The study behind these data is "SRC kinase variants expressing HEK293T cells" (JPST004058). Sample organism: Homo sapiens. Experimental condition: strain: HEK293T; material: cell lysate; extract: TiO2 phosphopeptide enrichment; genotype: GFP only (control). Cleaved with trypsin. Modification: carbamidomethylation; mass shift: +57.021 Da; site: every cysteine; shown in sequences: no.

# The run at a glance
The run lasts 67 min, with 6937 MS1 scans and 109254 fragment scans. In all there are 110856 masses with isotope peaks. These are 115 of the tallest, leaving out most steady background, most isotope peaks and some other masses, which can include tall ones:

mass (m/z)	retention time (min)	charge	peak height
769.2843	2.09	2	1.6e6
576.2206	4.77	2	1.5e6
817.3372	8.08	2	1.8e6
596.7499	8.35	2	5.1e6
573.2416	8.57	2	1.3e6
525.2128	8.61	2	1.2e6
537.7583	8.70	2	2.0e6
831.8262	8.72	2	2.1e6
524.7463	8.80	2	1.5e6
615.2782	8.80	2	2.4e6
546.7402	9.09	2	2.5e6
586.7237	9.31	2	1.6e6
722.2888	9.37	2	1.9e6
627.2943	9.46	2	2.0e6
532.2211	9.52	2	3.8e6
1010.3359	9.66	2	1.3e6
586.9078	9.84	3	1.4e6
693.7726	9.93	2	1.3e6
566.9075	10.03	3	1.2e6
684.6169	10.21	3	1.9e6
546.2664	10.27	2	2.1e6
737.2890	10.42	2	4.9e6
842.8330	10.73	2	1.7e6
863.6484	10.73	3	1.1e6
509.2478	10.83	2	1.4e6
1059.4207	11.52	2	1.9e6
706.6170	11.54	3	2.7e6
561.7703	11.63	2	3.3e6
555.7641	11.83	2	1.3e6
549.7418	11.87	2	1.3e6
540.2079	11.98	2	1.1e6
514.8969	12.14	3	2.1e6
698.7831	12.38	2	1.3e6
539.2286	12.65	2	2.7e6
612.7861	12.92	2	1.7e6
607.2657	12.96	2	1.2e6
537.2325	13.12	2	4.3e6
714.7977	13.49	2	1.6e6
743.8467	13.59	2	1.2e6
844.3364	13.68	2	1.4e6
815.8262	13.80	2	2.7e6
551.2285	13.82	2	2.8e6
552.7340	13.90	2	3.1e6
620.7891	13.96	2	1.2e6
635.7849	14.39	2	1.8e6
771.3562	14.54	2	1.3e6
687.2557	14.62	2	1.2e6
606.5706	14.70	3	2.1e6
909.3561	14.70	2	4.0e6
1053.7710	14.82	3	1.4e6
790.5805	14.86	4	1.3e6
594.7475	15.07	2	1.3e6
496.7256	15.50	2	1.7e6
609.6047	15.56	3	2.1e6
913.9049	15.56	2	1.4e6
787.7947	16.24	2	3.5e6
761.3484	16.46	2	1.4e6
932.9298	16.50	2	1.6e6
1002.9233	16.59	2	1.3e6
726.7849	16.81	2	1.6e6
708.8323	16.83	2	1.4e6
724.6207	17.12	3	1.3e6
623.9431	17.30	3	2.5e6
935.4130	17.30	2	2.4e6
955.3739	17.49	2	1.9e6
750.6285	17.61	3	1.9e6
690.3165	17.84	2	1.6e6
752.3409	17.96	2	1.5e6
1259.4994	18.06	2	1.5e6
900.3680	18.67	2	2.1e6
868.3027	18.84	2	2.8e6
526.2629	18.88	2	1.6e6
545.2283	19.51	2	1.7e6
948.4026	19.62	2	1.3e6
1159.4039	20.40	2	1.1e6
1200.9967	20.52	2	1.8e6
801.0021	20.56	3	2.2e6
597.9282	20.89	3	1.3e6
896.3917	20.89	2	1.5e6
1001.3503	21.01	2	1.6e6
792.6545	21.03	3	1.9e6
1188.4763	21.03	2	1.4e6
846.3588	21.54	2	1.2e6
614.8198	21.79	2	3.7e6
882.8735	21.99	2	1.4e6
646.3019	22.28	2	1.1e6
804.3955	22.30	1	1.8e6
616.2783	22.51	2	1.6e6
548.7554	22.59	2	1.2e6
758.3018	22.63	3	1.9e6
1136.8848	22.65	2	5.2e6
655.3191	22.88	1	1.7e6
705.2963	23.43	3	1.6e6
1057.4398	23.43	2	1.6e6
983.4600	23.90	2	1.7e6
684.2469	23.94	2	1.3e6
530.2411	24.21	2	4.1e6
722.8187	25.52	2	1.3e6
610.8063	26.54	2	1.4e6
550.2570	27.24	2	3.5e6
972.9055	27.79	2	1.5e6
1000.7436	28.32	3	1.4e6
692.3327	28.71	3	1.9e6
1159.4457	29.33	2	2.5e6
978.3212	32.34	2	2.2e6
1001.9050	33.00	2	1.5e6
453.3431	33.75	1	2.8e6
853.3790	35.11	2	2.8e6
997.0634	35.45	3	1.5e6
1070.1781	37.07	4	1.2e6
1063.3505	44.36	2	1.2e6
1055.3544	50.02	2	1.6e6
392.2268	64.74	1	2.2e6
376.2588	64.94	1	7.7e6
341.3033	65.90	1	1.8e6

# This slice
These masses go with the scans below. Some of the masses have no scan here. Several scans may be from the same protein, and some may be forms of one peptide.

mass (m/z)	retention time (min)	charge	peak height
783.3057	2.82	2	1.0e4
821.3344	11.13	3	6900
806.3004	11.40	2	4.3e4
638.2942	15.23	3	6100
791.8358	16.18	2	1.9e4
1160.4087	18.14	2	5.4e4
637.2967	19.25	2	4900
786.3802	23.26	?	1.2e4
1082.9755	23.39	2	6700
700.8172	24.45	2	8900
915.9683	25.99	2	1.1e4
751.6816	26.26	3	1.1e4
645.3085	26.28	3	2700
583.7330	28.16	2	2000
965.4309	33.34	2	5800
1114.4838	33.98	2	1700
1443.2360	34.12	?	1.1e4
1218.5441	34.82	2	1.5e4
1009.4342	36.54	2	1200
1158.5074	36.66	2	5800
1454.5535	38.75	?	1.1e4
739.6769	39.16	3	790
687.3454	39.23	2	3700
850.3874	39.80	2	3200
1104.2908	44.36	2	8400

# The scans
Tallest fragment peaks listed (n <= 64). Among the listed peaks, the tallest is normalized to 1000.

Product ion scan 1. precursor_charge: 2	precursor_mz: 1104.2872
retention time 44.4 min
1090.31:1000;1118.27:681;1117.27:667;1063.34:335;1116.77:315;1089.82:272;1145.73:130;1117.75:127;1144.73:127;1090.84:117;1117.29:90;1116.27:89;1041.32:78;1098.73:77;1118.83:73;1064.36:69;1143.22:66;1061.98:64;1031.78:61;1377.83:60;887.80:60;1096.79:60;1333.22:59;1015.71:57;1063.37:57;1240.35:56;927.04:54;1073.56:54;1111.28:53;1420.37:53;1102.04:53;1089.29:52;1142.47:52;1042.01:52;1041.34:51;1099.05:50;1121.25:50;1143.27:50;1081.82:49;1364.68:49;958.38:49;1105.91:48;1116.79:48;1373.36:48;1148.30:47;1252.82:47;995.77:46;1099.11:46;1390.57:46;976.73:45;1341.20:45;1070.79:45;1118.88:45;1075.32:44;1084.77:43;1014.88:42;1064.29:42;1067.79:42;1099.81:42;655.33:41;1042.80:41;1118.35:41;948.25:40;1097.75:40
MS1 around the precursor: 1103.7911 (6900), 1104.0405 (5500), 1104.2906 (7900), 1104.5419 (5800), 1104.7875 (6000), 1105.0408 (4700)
Peak assignments: no assignments
Sequences that fit: not identified

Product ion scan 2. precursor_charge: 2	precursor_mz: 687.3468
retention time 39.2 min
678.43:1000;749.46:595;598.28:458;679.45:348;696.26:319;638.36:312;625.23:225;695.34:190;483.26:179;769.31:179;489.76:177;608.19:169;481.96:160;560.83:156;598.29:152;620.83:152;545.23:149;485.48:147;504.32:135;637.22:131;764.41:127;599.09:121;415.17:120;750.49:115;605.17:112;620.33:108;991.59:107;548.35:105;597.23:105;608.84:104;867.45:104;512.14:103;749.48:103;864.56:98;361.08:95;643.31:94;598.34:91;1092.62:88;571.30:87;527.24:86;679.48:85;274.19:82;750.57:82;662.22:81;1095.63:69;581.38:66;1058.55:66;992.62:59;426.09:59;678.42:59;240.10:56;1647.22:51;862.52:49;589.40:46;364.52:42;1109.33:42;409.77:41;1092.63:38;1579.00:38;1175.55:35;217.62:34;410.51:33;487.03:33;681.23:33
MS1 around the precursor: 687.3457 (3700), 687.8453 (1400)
Peak assignments: 274.19 (y2 +VR), 581.38 (y5 +PLP), 678.43 (y6 +P), 749.46 (y7 +A), 991.59 (y9 +EL), 1092.63 (y10 +T), 512.14 (b4), 625.23 (b5 +L), 696.26 (b6 +A), 527.24 (b5-H3PO4), 608.19 (b5-NH3), 598.28 (b6-H3PO4), 695.34 (b7-H3PO4), 597.23 (a5), 638.36 (parent-H3PO4^2), 504.32 (internal PPLPV)
Sequences that fit:
1) NS(ph)TELAPPLPVR	85%
2) NST(ph)ELAPPLPVR	15%

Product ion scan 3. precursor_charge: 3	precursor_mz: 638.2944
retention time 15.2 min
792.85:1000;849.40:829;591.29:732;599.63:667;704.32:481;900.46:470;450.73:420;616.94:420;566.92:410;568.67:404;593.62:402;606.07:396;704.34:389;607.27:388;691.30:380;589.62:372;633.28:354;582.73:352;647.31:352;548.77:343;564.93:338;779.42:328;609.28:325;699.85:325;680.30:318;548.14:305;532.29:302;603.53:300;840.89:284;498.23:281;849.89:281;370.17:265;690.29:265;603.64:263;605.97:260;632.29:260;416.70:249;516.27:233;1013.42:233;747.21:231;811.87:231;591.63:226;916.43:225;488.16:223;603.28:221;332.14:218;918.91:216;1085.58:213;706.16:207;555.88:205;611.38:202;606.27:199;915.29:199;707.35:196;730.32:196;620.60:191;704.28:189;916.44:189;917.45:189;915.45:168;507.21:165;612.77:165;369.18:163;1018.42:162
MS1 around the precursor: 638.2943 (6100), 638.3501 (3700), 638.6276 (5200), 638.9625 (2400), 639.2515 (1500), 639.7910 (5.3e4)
Peak assignments: 532.29 (y6), 647.31 (y7 +D), 704.34 (y8 +G), 900.46 (y10 +PV), 450.73 (y10^2), 792.85 (y16^2), 849.40 (y17^2 +L), 609.28 (y18^3 +Q), 416.70 (b8^2), 1013.42 (b9 +T(ph)), 507.21 (b9^2), 691.30 (b13^2), 840.89 (y17-NH3^2), 369.18 (b4-NH3), 915.45 (b9-H3PO4), 632.29 (parent-H2O^3)
Sequences that fit:
1) SQLGAHHTT(ph)PVGDGAAGTR	45%
2) SQLGAHHT(ph)TPVGDGAAGTR	35%
3) S(ph)QLGAHHTTPVGDGAAGTR	10%

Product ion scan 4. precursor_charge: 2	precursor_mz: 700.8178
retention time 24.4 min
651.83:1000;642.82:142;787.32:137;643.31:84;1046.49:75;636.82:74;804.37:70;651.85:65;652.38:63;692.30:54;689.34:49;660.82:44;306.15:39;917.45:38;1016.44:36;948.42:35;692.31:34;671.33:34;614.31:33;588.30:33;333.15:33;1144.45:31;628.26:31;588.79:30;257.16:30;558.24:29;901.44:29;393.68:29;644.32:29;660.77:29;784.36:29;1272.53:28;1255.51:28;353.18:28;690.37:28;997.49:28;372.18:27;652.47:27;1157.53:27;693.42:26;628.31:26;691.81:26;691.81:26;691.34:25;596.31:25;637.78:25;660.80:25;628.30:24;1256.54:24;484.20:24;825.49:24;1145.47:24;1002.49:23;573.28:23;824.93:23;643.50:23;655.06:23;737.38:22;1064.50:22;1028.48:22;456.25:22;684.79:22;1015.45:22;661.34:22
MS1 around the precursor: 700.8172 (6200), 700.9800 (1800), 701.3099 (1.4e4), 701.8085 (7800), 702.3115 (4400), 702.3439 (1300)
Peak assignments: 306.15 (y2 +MR), 787.32 (y6), 1015.45 (y8 +LD), 1144.45 (y9 +E), 1272.53 (y10 +Q), 257.16 (b2 +KQ), 614.31 (b5 +ELD), 689.34 (y6-H3PO4), 804.37 (y7-H3PO4), 917.45 (y8-H3PO4), 1046.49 (y9-H3PO4), 1255.51 (y10-NH3), 628.26 (y10-NH3^2), 596.31 (b5-H2O), 997.49 (b9-H3PO4), 651.83 (parent-H3PO4^2), 691.81 (parent-H2O^2), 692.30 (parent-NH3^2), 692.31 (parent-H2O^2 iso1)
Sequences that fit:
1) KQELDLNSS(ph)MR	55%
2) KQELDLNS(ph)SMR	45%

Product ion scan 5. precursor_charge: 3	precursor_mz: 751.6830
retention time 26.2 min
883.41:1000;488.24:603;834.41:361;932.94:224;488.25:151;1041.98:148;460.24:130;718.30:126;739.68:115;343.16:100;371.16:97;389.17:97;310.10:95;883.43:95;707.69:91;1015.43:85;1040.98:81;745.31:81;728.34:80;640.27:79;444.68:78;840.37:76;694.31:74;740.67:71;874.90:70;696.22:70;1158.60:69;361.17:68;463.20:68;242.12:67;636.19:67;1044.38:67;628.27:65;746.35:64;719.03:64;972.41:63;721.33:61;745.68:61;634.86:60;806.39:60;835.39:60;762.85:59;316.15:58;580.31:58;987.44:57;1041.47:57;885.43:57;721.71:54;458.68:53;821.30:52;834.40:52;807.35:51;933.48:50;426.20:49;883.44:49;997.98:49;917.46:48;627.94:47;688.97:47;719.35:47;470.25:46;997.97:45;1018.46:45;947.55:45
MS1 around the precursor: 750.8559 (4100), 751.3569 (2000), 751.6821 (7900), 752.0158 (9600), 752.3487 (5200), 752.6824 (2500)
Peak assignments: 1158.60 (y11), 762.85 (y14^2 +QAS(ph)), 883.41 (y17^2 +PGS), 932.94 (y18^2 +V), 1040.98 (y20^2 +SE), 389.17 (b4), 488.24 (b5 +V), 834.41 (y17-H3PO4^2), 874.90 (y17-NH3^2), 242.12 (b3-H2O), 371.16 (b4-H2O), 840.37 (b9-NH3), 361.17 (a4), 719.03 (parent-H3PO4^3), 745.68 (parent-H2O^3), 316.15 (internal SEV), 343.16 (internal GDGL)
Sequences that fit:
1) ATSEVPGSQAS(ph)PNPVPGDGLHR	60%

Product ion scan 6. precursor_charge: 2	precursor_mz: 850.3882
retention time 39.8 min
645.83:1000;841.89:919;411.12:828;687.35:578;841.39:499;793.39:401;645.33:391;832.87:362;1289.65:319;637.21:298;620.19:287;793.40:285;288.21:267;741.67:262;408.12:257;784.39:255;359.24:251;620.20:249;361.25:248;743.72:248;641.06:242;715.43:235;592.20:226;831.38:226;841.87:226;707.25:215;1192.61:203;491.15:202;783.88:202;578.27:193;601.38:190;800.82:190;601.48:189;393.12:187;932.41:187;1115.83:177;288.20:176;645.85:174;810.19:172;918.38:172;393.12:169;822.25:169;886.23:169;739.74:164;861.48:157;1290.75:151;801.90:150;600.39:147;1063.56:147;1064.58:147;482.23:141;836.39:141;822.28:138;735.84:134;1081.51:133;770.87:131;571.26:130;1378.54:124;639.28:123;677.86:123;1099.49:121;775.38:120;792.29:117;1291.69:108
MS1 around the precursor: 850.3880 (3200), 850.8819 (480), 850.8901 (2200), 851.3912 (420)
Peak assignments: 288.21 (y2 +LR), 359.24 (y3 +A), 600.39 (y5 +LQ), 861.48 (y7 +FN), 1063.56 (y9 +SD), 1192.61 (y10 +E), 1289.65 (y11 +P), 645.33 (y11^2), 735.84 (y12^2 +T(ph)), 411.12 (b3 +QTT(ph)), 637.21 (b5 +PE), 393.12 (b3-H2O), 491.15 (b4-NH3), 620.20 (b5-NH3), 822.25 (b7-NH3), 841.39 (parent-H2O^2), 841.87 (parent-NH3^2), 408.12 (internal T(ph)PE), 841.89 (parent-H2O^2 iso1)
Sequences that fit:
1) QTT(ph)PESDFNLQALR	85%
2) QT(ph)TPESDFNLQALR	10%

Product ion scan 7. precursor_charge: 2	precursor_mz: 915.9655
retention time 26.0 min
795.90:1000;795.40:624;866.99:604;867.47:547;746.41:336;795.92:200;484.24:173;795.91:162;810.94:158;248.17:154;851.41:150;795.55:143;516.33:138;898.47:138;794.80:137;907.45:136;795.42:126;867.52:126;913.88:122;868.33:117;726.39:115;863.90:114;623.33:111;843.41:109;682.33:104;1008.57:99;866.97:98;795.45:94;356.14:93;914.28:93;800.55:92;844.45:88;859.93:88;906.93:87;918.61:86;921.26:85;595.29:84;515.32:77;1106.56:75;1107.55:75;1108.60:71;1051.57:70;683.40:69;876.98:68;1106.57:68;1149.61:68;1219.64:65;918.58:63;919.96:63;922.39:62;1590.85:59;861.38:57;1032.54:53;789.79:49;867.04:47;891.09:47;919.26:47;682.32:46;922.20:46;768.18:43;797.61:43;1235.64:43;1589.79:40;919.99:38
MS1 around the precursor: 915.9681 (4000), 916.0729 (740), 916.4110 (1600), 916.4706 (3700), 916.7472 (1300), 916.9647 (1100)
Peak assignments: 515.32 (y5), 682.32 (y6 +S(ph)), 1106.56 (y10), 1589.79 (y14), 795.40 (y14^2), 1149.61 (b10), 1008.57 (y10-H3PO4), 746.41 (y14-H3PO4^2), 1032.54 (b9-H2O), 907.45 (parent-NH3^2), 1107.55 (y10 iso1)
Sequences that fit:
1) IQPEEKPVEVS(ph)PAVTK	85%

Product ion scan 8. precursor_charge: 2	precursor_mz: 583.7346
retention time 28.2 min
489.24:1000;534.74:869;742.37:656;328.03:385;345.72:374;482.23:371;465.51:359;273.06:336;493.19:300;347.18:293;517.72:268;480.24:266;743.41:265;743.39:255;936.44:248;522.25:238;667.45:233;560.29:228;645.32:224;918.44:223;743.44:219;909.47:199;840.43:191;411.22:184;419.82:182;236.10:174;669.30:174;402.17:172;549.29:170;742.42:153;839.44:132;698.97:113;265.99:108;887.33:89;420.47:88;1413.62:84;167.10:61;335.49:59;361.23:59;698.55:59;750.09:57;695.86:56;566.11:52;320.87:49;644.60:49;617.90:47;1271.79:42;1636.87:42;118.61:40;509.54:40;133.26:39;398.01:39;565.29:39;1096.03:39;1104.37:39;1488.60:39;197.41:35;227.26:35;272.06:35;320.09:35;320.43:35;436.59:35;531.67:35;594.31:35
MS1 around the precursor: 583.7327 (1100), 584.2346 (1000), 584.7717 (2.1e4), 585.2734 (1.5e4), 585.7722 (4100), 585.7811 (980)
Peak assignments: 411.22 (y3 +TYK), 645.32 (y5 +SF), 742.37 (y6 +P), 328.03 (b2 +CS(ph)), 534.74 (parent-H3PO4^2)
Sequences that fit:
1) CS(ph)PPSFTYK	98%

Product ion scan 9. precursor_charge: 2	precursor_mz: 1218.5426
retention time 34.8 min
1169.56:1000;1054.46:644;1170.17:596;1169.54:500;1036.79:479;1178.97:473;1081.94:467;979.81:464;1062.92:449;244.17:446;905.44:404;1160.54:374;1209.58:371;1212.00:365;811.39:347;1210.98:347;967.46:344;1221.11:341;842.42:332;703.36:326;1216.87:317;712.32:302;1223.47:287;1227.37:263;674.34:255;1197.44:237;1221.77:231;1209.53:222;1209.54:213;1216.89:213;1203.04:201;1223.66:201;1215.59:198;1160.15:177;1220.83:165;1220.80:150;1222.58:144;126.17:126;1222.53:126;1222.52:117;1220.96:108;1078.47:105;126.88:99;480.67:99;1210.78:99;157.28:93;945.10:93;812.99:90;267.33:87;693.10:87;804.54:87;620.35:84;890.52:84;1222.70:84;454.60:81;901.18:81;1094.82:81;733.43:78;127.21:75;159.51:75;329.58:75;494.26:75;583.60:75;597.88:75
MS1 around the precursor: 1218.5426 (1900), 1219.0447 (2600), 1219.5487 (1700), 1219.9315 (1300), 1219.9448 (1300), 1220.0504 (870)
Peak assignments: 244.17 (y2 +PK), 703.36 (y7), 712.32 (b6), 811.39 (b7 +V), 967.46 (b9 +VG), 1169.56 (parent-H3PO4^2), 1209.54 (parent-H2O^2)
Sequences that fit:
1) (pyro)-QKEDVEVVGGS(ph)DGEGAIGLSSDPK	40%
2) PY(ph)ACQIPGCSKRYTDPSSLR	20%

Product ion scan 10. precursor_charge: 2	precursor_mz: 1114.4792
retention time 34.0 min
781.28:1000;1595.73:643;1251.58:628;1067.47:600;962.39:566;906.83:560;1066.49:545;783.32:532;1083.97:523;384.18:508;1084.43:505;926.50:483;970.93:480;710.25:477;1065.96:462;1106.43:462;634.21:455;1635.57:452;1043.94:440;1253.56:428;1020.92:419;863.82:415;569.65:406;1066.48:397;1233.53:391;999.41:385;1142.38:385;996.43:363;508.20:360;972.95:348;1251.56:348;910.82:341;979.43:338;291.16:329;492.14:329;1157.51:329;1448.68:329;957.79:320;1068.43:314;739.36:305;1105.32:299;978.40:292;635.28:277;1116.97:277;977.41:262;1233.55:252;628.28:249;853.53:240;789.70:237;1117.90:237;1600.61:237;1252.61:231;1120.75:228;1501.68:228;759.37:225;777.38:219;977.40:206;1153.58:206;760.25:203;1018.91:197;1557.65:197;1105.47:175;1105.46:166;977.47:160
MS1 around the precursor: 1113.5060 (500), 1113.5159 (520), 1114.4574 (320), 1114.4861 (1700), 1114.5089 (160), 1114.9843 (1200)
Peak assignments: 291.16 (y3 +GSK), 996.43 (y9), 1067.47 (y10 +A), 1251.56 (y12 +PS), 634.21 (b6), 781.28 (b7 +F), 977.40 (b9 +PV), 979.43 (y9-NH3), 1153.58 (y12-H3PO4), 1233.55 (y12-H2O), 1105.47 (parent-H2O^2)
Sequences that fit:
1) AAECSDFPVPSAEGT(ph)PIQGSK	85%

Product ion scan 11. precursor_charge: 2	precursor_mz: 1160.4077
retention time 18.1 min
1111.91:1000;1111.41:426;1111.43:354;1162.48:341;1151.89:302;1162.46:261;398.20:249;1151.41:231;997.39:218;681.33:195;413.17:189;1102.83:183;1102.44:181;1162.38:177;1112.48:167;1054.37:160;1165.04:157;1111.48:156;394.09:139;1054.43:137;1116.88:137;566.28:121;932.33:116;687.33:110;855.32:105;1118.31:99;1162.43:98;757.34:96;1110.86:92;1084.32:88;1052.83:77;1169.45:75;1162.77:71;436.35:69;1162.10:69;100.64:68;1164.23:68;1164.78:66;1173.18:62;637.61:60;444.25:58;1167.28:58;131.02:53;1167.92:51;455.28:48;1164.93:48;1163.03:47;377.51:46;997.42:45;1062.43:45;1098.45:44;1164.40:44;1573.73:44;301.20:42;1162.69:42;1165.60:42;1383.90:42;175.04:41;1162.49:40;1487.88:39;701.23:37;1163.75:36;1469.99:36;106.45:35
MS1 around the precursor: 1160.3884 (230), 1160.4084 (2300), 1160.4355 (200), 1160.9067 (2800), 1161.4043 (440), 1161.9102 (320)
Peak assignments: 566.28 (y4), 681.33 (y5 +D), 1054.43 (y8 +EED), 1169.45 (y9 +D), 1052.83 (y16^2), 855.32 (b7), 757.34 (b7-H3PO4), 1111.41 (parent-H3PO4^2), 1151.41 (parent-H2O^2), 1151.89 (parent-NH3^2), 1111.91 (parent-H3PO4^2 iso1)
Sequences that fit:
1) KSLDS(ph)DES(ph)EDEEDDYQQK	65%
2) KS(ph)LDSDES(ph)EDEEDDYQQK	25%

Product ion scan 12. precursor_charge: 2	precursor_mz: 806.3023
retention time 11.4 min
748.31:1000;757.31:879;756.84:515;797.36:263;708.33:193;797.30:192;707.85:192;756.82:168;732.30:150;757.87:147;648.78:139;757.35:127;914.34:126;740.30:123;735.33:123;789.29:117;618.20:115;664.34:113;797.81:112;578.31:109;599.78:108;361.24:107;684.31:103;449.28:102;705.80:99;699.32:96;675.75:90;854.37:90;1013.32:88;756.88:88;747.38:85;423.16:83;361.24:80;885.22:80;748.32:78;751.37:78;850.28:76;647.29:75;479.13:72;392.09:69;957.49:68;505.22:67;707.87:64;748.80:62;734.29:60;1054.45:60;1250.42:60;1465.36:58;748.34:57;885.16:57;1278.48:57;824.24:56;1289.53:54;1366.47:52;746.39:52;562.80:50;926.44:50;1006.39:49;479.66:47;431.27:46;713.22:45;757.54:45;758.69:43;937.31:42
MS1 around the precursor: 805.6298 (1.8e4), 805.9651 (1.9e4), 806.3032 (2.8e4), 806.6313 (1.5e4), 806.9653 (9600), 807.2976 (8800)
Peak assignments: 664.34 (y6), 479.13 (b4), 1289.53 (y12-H3PO4), 850.28 (b8-H3PO4), 937.31 (b9-H3PO4), 757.31 (parent-H3PO4^2), 797.30 (parent-H2O^2)
Sequences that fit:
1) HSSS(ph)SSQS(ph)SEISTK	10%
2) HSSS(ph)S(ph)SQSSEISTK	10%
3) HSS(ph)SSSQS(ph)SEISTK	10%
4) HSS(ph)SS(ph)SQSSEISTK	10%

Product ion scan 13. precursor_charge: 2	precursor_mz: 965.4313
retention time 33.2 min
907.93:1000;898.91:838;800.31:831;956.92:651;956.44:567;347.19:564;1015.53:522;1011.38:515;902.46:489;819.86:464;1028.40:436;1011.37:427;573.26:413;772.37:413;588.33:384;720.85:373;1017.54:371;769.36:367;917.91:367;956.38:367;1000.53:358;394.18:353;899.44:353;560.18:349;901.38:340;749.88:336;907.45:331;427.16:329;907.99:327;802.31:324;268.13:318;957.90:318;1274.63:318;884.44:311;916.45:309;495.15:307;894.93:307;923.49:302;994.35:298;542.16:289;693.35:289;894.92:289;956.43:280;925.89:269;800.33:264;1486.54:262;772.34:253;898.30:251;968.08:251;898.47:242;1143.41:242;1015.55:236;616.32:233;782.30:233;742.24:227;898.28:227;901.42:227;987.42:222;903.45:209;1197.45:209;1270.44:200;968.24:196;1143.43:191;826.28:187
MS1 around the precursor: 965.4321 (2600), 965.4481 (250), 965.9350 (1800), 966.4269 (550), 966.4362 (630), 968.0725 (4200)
Peak assignments: 347.19 (y3 +AEK), 588.33 (y5 +LQ), 902.46 (y8 +DAQ), 1015.55 (y9 +I), 769.36 (y13^2), 819.86 (y14^2 +T), 901.38 (y15^2 +Y), 560.18 (b4), 1028.40 (b8), 1143.43 (b9 +D), 884.44 (y8-H2O), 542.16 (b4-H2O), 898.28 (b7-NH3), 1011.37 (b8-NH3), 1197.45 (b10-NH3), 916.45 (parent-H3PO4^2), 956.43 (parent-H2O^2), 956.92 (parent-NH3^2), 495.15 (internal TS(ph)PE)
Sequences that fit:
1) QYTS(ph)PEEIDAQLQAEK	50%
2) QY(ph)TSPEEIDAQLQAEK	45%

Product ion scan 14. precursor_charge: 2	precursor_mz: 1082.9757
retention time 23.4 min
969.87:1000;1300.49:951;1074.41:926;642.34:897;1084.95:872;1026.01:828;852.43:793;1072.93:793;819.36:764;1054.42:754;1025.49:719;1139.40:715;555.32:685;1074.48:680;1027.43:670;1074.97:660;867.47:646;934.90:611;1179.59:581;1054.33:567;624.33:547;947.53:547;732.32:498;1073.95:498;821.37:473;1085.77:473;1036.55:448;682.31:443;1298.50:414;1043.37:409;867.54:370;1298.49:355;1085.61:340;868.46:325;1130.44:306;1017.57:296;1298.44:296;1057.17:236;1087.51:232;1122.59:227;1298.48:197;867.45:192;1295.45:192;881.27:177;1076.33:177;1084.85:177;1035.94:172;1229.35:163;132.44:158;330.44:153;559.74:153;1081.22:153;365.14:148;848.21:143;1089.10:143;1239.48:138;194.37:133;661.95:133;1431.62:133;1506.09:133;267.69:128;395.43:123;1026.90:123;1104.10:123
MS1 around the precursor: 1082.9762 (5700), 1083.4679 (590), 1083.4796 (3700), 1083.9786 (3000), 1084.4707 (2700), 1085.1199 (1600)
Peak assignments: 732.32 (y6), 1043.37 (y9 +GSS(ph)), 1298.49 (y12 +PAS), 555.32 (b6), 642.34 (b7 +S), 867.45 (b9 +PQ), 1122.59 (b12 +PAS), 1179.59 (b13 +G), 624.33 (b7-H2O), 1073.95 (parent-H2O^2), 1074.48 (parent-NH3^2)
Sequences that fit:
1) LIAGAESPQPASGSS(ph)PSEEDR	65%
2) LIAGAESPQPASGS(ph)SPSEEDR	20%

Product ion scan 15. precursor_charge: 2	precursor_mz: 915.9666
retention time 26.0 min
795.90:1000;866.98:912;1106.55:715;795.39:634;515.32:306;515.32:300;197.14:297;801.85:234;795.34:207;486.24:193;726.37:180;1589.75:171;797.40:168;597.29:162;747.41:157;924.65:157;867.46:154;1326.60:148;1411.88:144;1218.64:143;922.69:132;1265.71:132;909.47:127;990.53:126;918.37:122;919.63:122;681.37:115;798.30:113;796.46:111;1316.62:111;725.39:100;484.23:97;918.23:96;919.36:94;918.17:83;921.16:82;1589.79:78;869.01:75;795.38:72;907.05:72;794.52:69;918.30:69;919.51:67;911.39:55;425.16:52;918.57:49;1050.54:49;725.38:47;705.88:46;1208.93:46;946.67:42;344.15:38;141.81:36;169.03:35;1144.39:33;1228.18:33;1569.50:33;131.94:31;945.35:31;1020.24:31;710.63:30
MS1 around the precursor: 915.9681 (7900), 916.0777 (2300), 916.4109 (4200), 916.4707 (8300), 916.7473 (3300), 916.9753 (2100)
Same precursor as scan 7 and at about the same time. Shared peaks include that scan's y5, y10, y14 and y14^2.
Peak assignments: 515.32 (y5), 1106.55 (y10), 1589.79 (y14), 795.39 (y14^2), 597.29 (b5), 725.38 (b6 +K), 1050.54 (b9 +PVE), 1316.62 (b11 +VS(ph)), 1265.71 (y12-H3PO4), 1218.64 (b11-H3PO4), 866.98 (parent-H3PO4^2), 795.90 (y14^2 iso1)
Sequences that fit:
1) IQPEEKPVEVS(ph)PAVTK	90%

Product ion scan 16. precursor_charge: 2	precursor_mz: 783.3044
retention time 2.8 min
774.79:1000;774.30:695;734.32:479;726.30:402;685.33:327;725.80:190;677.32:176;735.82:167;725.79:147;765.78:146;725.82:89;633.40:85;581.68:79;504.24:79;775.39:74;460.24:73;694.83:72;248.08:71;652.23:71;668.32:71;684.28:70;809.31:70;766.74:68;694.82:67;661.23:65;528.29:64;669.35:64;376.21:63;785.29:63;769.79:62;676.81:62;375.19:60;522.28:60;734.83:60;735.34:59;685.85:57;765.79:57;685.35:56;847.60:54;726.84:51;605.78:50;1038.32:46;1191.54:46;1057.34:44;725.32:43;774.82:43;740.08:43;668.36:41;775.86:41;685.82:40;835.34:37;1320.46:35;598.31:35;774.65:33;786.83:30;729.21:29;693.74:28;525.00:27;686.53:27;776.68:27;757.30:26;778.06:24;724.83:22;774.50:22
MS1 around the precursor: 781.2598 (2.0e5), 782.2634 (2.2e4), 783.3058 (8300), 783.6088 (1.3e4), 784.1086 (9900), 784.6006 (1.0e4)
Peak assignments: 375.19 (y3 +EAR), 504.24 (y4 +E), 1038.32 (y8), 528.29 (b4), 1320.46 (b10), 668.36 (b6-H3PO4), 835.34 (b7-H3PO4), 734.32 (parent-H3PO4^2), 774.30 (parent-H2O^2), 774.79 (parent-NH3^2)
Sequences that fit:
1) QRKDS(ph)AS(ph)EEEAR	99%

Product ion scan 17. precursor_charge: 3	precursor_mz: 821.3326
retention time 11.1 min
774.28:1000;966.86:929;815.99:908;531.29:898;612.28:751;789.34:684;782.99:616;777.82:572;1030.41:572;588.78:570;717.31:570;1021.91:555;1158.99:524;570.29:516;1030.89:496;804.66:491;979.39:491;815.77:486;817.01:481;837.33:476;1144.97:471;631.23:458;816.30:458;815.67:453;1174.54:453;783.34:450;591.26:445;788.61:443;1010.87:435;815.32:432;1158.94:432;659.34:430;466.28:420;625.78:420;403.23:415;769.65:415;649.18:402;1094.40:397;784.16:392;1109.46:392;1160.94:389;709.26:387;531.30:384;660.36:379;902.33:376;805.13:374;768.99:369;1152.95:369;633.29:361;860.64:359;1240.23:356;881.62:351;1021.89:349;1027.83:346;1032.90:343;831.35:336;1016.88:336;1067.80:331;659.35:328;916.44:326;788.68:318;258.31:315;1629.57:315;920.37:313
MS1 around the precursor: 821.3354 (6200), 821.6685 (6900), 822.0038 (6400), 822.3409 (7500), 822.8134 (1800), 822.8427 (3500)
Peak assignments: 403.23 (y3 +QQK), 531.29 (y4 +Q), 659.35 (y5 +Q), 916.44 (y7 +EQ), 1174.54 (y9 +EE), 979.39 (y15^2), 633.29 (b7), 709.26 (b13^2), 902.33 (b16^2 +EEQ), 1094.40 (b19^2 +QQQ), 831.35 (b9-H3PO4), 1021.89 (b18-NH3^2), 1109.46 (b20-H3PO4^2), 788.68 (parent-H3PO4^3), 815.32 (parent-H2O^3)
Sequences that fit:
1) SASN(deam)GSKT(ph)DTEEEEEQQQQQK	65%

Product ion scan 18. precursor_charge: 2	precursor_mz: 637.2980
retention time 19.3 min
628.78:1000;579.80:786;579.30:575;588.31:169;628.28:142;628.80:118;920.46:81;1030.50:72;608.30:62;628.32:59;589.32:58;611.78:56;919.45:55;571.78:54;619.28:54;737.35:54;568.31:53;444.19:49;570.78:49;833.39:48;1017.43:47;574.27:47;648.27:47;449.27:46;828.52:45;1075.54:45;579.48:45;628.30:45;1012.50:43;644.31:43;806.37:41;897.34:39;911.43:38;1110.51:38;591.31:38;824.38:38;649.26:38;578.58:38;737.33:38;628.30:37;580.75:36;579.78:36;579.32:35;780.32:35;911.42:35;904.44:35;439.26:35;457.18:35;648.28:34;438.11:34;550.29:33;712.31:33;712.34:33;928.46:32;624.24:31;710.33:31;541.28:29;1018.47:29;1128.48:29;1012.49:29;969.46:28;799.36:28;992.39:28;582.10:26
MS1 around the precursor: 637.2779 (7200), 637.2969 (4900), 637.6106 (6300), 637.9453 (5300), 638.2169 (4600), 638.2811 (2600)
Peak assignments: 608.30 (y5), 737.35 (y6 +E), 1017.43 (y8 +LS(ph)), 457.18 (b7^2), 806.37 (y7-H3PO4), 919.45 (y8-H3PO4), 1128.48 (y9-NH3), 439.26 (b4-H3PO4), 568.31 (b5-H3PO4), 648.28 (b5-H2O), 649.26 (b5-NH3), 928.46 (b8-H3PO4), 588.31 (parent-H3PO4^2), 628.30 (parent-H2O^2), 628.78 (parent-NH3^2)
Sequences that fit:
1) QKLS(ph)ECSLTK	99%

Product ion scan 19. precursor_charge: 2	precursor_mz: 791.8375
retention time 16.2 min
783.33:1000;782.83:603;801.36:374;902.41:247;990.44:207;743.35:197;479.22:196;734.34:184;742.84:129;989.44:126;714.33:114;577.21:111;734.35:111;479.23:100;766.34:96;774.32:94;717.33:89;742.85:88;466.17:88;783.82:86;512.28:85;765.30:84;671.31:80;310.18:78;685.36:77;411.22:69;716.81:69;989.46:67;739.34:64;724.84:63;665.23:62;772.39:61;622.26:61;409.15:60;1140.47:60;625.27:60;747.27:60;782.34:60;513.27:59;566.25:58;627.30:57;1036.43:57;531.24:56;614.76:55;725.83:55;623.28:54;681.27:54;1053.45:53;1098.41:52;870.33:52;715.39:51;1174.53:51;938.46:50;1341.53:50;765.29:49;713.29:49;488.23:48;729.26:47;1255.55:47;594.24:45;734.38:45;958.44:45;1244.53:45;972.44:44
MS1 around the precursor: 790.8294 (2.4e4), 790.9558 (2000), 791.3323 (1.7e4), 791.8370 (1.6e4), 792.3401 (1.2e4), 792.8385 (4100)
Peak assignments: 310.18 (y2 +YK), 411.22 (y3 +T), 512.28 (y4 +T), 627.30 (y5 +D), 714.33 (y6 +S), 801.36 (y7 +S), 902.41 (y8 +T), 989.44 (y9 +S), 1174.53 (y11 +GQ), 1341.53 (y12 +S(ph)), 409.15 (b3 +QLS(ph)), 466.17 (b4 +G), 594.24 (b5 +Q), 681.27 (b6 +S), 622.26 (y12-H3PO4^2), 577.21 (b5-NH3), 765.29 (b7-NH3), 742.85 (parent-H3PO4^2), 782.83 (parent-H2O^2), 783.33 (parent-NH3^2)
Sequences that fit:
1) QLS(ph)GQSTSSDTTYK	99%

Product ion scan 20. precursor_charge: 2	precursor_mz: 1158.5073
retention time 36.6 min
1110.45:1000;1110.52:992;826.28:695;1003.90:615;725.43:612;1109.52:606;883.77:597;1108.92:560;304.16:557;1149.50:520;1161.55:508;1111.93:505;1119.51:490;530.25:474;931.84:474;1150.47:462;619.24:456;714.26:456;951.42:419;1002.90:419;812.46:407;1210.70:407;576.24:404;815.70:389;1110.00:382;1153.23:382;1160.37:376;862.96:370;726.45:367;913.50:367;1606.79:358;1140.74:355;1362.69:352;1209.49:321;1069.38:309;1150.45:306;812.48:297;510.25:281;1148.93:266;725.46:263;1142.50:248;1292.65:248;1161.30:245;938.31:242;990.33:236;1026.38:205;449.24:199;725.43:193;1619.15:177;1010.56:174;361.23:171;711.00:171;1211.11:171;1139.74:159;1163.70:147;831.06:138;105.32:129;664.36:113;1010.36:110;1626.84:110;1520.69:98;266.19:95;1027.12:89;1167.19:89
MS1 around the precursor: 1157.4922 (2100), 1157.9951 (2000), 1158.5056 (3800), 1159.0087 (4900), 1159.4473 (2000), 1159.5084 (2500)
Peak assignments: 361.23 (y3 +SVR), 725.43 (y7), 812.46 (y8 +S), 913.50 (y9 +T), 1010.56 (y10 +P), 826.28 (b8), 1026.38 (b10 +EA), 938.31 (b9-NH3), 1109.52 (parent-H3PO4^2), 1149.50 (parent-H2O^2)
Sequences that fit:
1) GSDNSSYDEALS(ph)PTSPGPLSVR	90%

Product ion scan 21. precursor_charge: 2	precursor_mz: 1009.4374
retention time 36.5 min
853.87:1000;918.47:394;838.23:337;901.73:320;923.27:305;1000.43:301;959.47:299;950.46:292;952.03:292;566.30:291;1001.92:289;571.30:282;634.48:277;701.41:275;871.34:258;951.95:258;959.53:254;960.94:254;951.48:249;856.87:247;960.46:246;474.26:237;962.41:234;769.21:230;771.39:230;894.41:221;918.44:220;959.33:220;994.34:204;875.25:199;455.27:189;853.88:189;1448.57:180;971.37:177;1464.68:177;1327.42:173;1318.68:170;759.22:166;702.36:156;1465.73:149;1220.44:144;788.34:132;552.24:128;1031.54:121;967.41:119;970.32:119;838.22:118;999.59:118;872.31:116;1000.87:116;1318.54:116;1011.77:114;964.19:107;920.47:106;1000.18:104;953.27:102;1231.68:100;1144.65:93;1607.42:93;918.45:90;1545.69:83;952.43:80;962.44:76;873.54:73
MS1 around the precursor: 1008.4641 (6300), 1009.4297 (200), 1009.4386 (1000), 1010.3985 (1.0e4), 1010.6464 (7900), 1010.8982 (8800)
Peak assignments: 474.26 (y4), 571.30 (y5 +P), 771.39 (y7 +AE), 918.45 (y8 +F), 1031.54 (y9 +I), 1231.68 (y11 +SI), 1318.68 (y12 +S), 952.43 (y17^2), 1318.54 (b12), 769.21 (b7-H2O), 970.32 (b9-NH3), 960.46 (parent-H3PO4^2), 1000.43 (parent-H2O^2)
Sequences that fit:
1) NDES(ph)SSSSIIFAEPTPEK	40%
2) NDESS(ph)SSSIIFAEPTPEK	30%
3) NDESSS(ph)SSIIFAEPTPEK	20%

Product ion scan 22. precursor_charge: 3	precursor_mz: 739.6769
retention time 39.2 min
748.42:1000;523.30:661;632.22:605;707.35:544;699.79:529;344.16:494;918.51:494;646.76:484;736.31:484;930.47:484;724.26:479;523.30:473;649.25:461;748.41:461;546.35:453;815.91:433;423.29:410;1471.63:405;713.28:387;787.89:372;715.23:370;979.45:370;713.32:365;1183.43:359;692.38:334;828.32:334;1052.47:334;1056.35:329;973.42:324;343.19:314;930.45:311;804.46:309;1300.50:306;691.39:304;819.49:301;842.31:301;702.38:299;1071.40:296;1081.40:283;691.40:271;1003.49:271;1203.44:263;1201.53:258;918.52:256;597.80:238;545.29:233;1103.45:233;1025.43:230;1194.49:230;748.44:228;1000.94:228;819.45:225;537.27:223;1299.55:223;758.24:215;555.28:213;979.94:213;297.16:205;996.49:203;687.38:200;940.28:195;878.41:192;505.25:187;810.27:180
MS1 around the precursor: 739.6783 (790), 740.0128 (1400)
Peak assignments: 523.30 (y5), 691.39 (y7 +PA), 748.41 (y8 +G), 819.45 (y9 +A), 918.52 (y10 +V), 1052.47 (y20^2), 713.28 (b6), 828.32 (b7 +D), 1071.40 (b9 +NE), 815.91 (y17-H3PO4^2), 1003.49 (y20-H3PO4^2), 973.42 (b9-H3PO4), 1183.43 (b10-NH3), 1201.53 (b11-H3PO4)
Sequences that fit:
1) IFDLGS(ph)DNEEVVAGPAPAHAK	99%

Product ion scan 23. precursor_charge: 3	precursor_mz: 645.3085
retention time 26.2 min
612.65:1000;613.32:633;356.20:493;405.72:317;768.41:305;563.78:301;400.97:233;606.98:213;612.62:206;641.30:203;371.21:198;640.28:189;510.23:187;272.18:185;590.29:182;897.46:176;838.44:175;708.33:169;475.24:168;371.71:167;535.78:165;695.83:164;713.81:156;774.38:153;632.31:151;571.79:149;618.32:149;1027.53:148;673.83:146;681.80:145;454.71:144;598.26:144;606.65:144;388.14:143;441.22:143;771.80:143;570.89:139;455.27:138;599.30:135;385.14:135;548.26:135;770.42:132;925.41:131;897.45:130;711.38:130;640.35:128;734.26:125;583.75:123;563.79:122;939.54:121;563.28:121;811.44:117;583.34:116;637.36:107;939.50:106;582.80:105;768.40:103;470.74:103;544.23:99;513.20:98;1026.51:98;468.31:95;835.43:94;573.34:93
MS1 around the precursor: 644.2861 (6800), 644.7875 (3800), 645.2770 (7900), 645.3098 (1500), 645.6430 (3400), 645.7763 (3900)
Peak assignments: 573.34 (y5), 454.71 (y8^2 +S(ph)PA), 583.75 (y10^2 +EE), 455.27 (b5), 640.35 (b8 +GAG), 711.38 (b9 +A), 356.20 (b9^2), 768.41 (b10 +G), 897.46 (b11 +E), 1026.51 (b12 +E), 405.72 (y8-H3PO4^2), 939.50 (y9-H3PO4), 510.23 (y9-H2O^2), 563.28 (y11-H3PO4^2), 548.26 (b13-H3PO4^2), 632.31 (b15-H3PO4^2), 612.65 (parent-H3PO4^3), 563.79 (y11-H3PO4^2 iso1)
Sequences that fit:
1) RGLGAGAGAGEES(ph)PATSLPR	90%

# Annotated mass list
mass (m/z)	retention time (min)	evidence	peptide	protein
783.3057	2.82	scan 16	QRKDS(ph)AS(ph)EEEAR	LYAR
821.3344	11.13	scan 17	SASN(deam)GSKT(ph)DTEEEEEQQQQQK (uncertain)	TCF20, if the peptide is right
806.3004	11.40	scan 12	HSSS(ph)SSQS(ph)SEISTK (only a guess)	ITGB1BP1, if the peptide is right
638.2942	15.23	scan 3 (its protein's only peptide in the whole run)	SQLGAHHTT(ph)PVGDGAAGTR (site uncertain)	TMEM41B (rests on one peptide)
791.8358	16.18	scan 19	QLS(ph)GQSTSSDTTYK	TCF20
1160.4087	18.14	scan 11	KSLDS(ph)DES(ph)EDEEDDYQQK (site uncertain)	PDAP1
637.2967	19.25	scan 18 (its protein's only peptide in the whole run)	QKLS(ph)ECSLTK	PUS7 (rests on one peptide)
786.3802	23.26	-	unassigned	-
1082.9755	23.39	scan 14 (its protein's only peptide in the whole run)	LIAGAESPQPASGSS(ph)PSEEDR (site uncertain)	PRKCE (rests on one peptide)
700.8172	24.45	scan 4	KQELDLNSS(ph)MR (site uncertain)	PALS1
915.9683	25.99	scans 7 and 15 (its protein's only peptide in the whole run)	IQPEEKPVEVS(ph)PAVTK	SPART (rests on one peptide)
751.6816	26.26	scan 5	ATSEVPGSQAS(ph)PNPVPGDGLHR (uncertain)	TOE1, if the peptide is right
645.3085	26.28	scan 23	RGLGAGAGAGEES(ph)PATSLPR	PGRMC2
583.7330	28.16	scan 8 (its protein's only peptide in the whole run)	CS(ph)PPSFTYK	ITPRID2 (rests on one peptide)
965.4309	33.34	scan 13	QYTS(ph)PEEIDAQLQAEK (site uncertain)	PDAP1
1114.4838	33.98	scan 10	AAECSDFPVPSAEGT(ph)PIQGSK	DST
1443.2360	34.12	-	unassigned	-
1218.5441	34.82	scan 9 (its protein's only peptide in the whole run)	(pyro)-QKEDVEVVGGS(ph)DGEGAIGLSSDPK (only a guess)	CDC26, if the peptide is right (rests on one peptide)
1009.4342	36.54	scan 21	NDES(ph)SSSSIIFAEPTPEK (site uncertain)	EIF2AK1
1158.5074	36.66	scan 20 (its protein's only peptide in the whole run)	GSDNSSYDEALS(ph)PTSPGPLSVR	PHC1 (rests on one peptide)
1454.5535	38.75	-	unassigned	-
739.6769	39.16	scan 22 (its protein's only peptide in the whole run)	IFDLGS(ph)DNEEVVAGPAPAHAK	FBXW5 (rests on one peptide)
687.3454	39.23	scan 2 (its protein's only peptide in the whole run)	NS(ph)TELAPPLPVR (site uncertain)	DOCK5 (rests on one peptide)
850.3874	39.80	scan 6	QTT(ph)PESDFNLQALR (site uncertain)	HAUS6
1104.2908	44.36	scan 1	unassigned	-

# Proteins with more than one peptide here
- Scans 11 and 13: 2 peptides of 28 kDa heat- and acid-stable phosphoprotein (PDAP1, Q13442). These scans cover residues 16-31 and 56-73 of its 181 residues.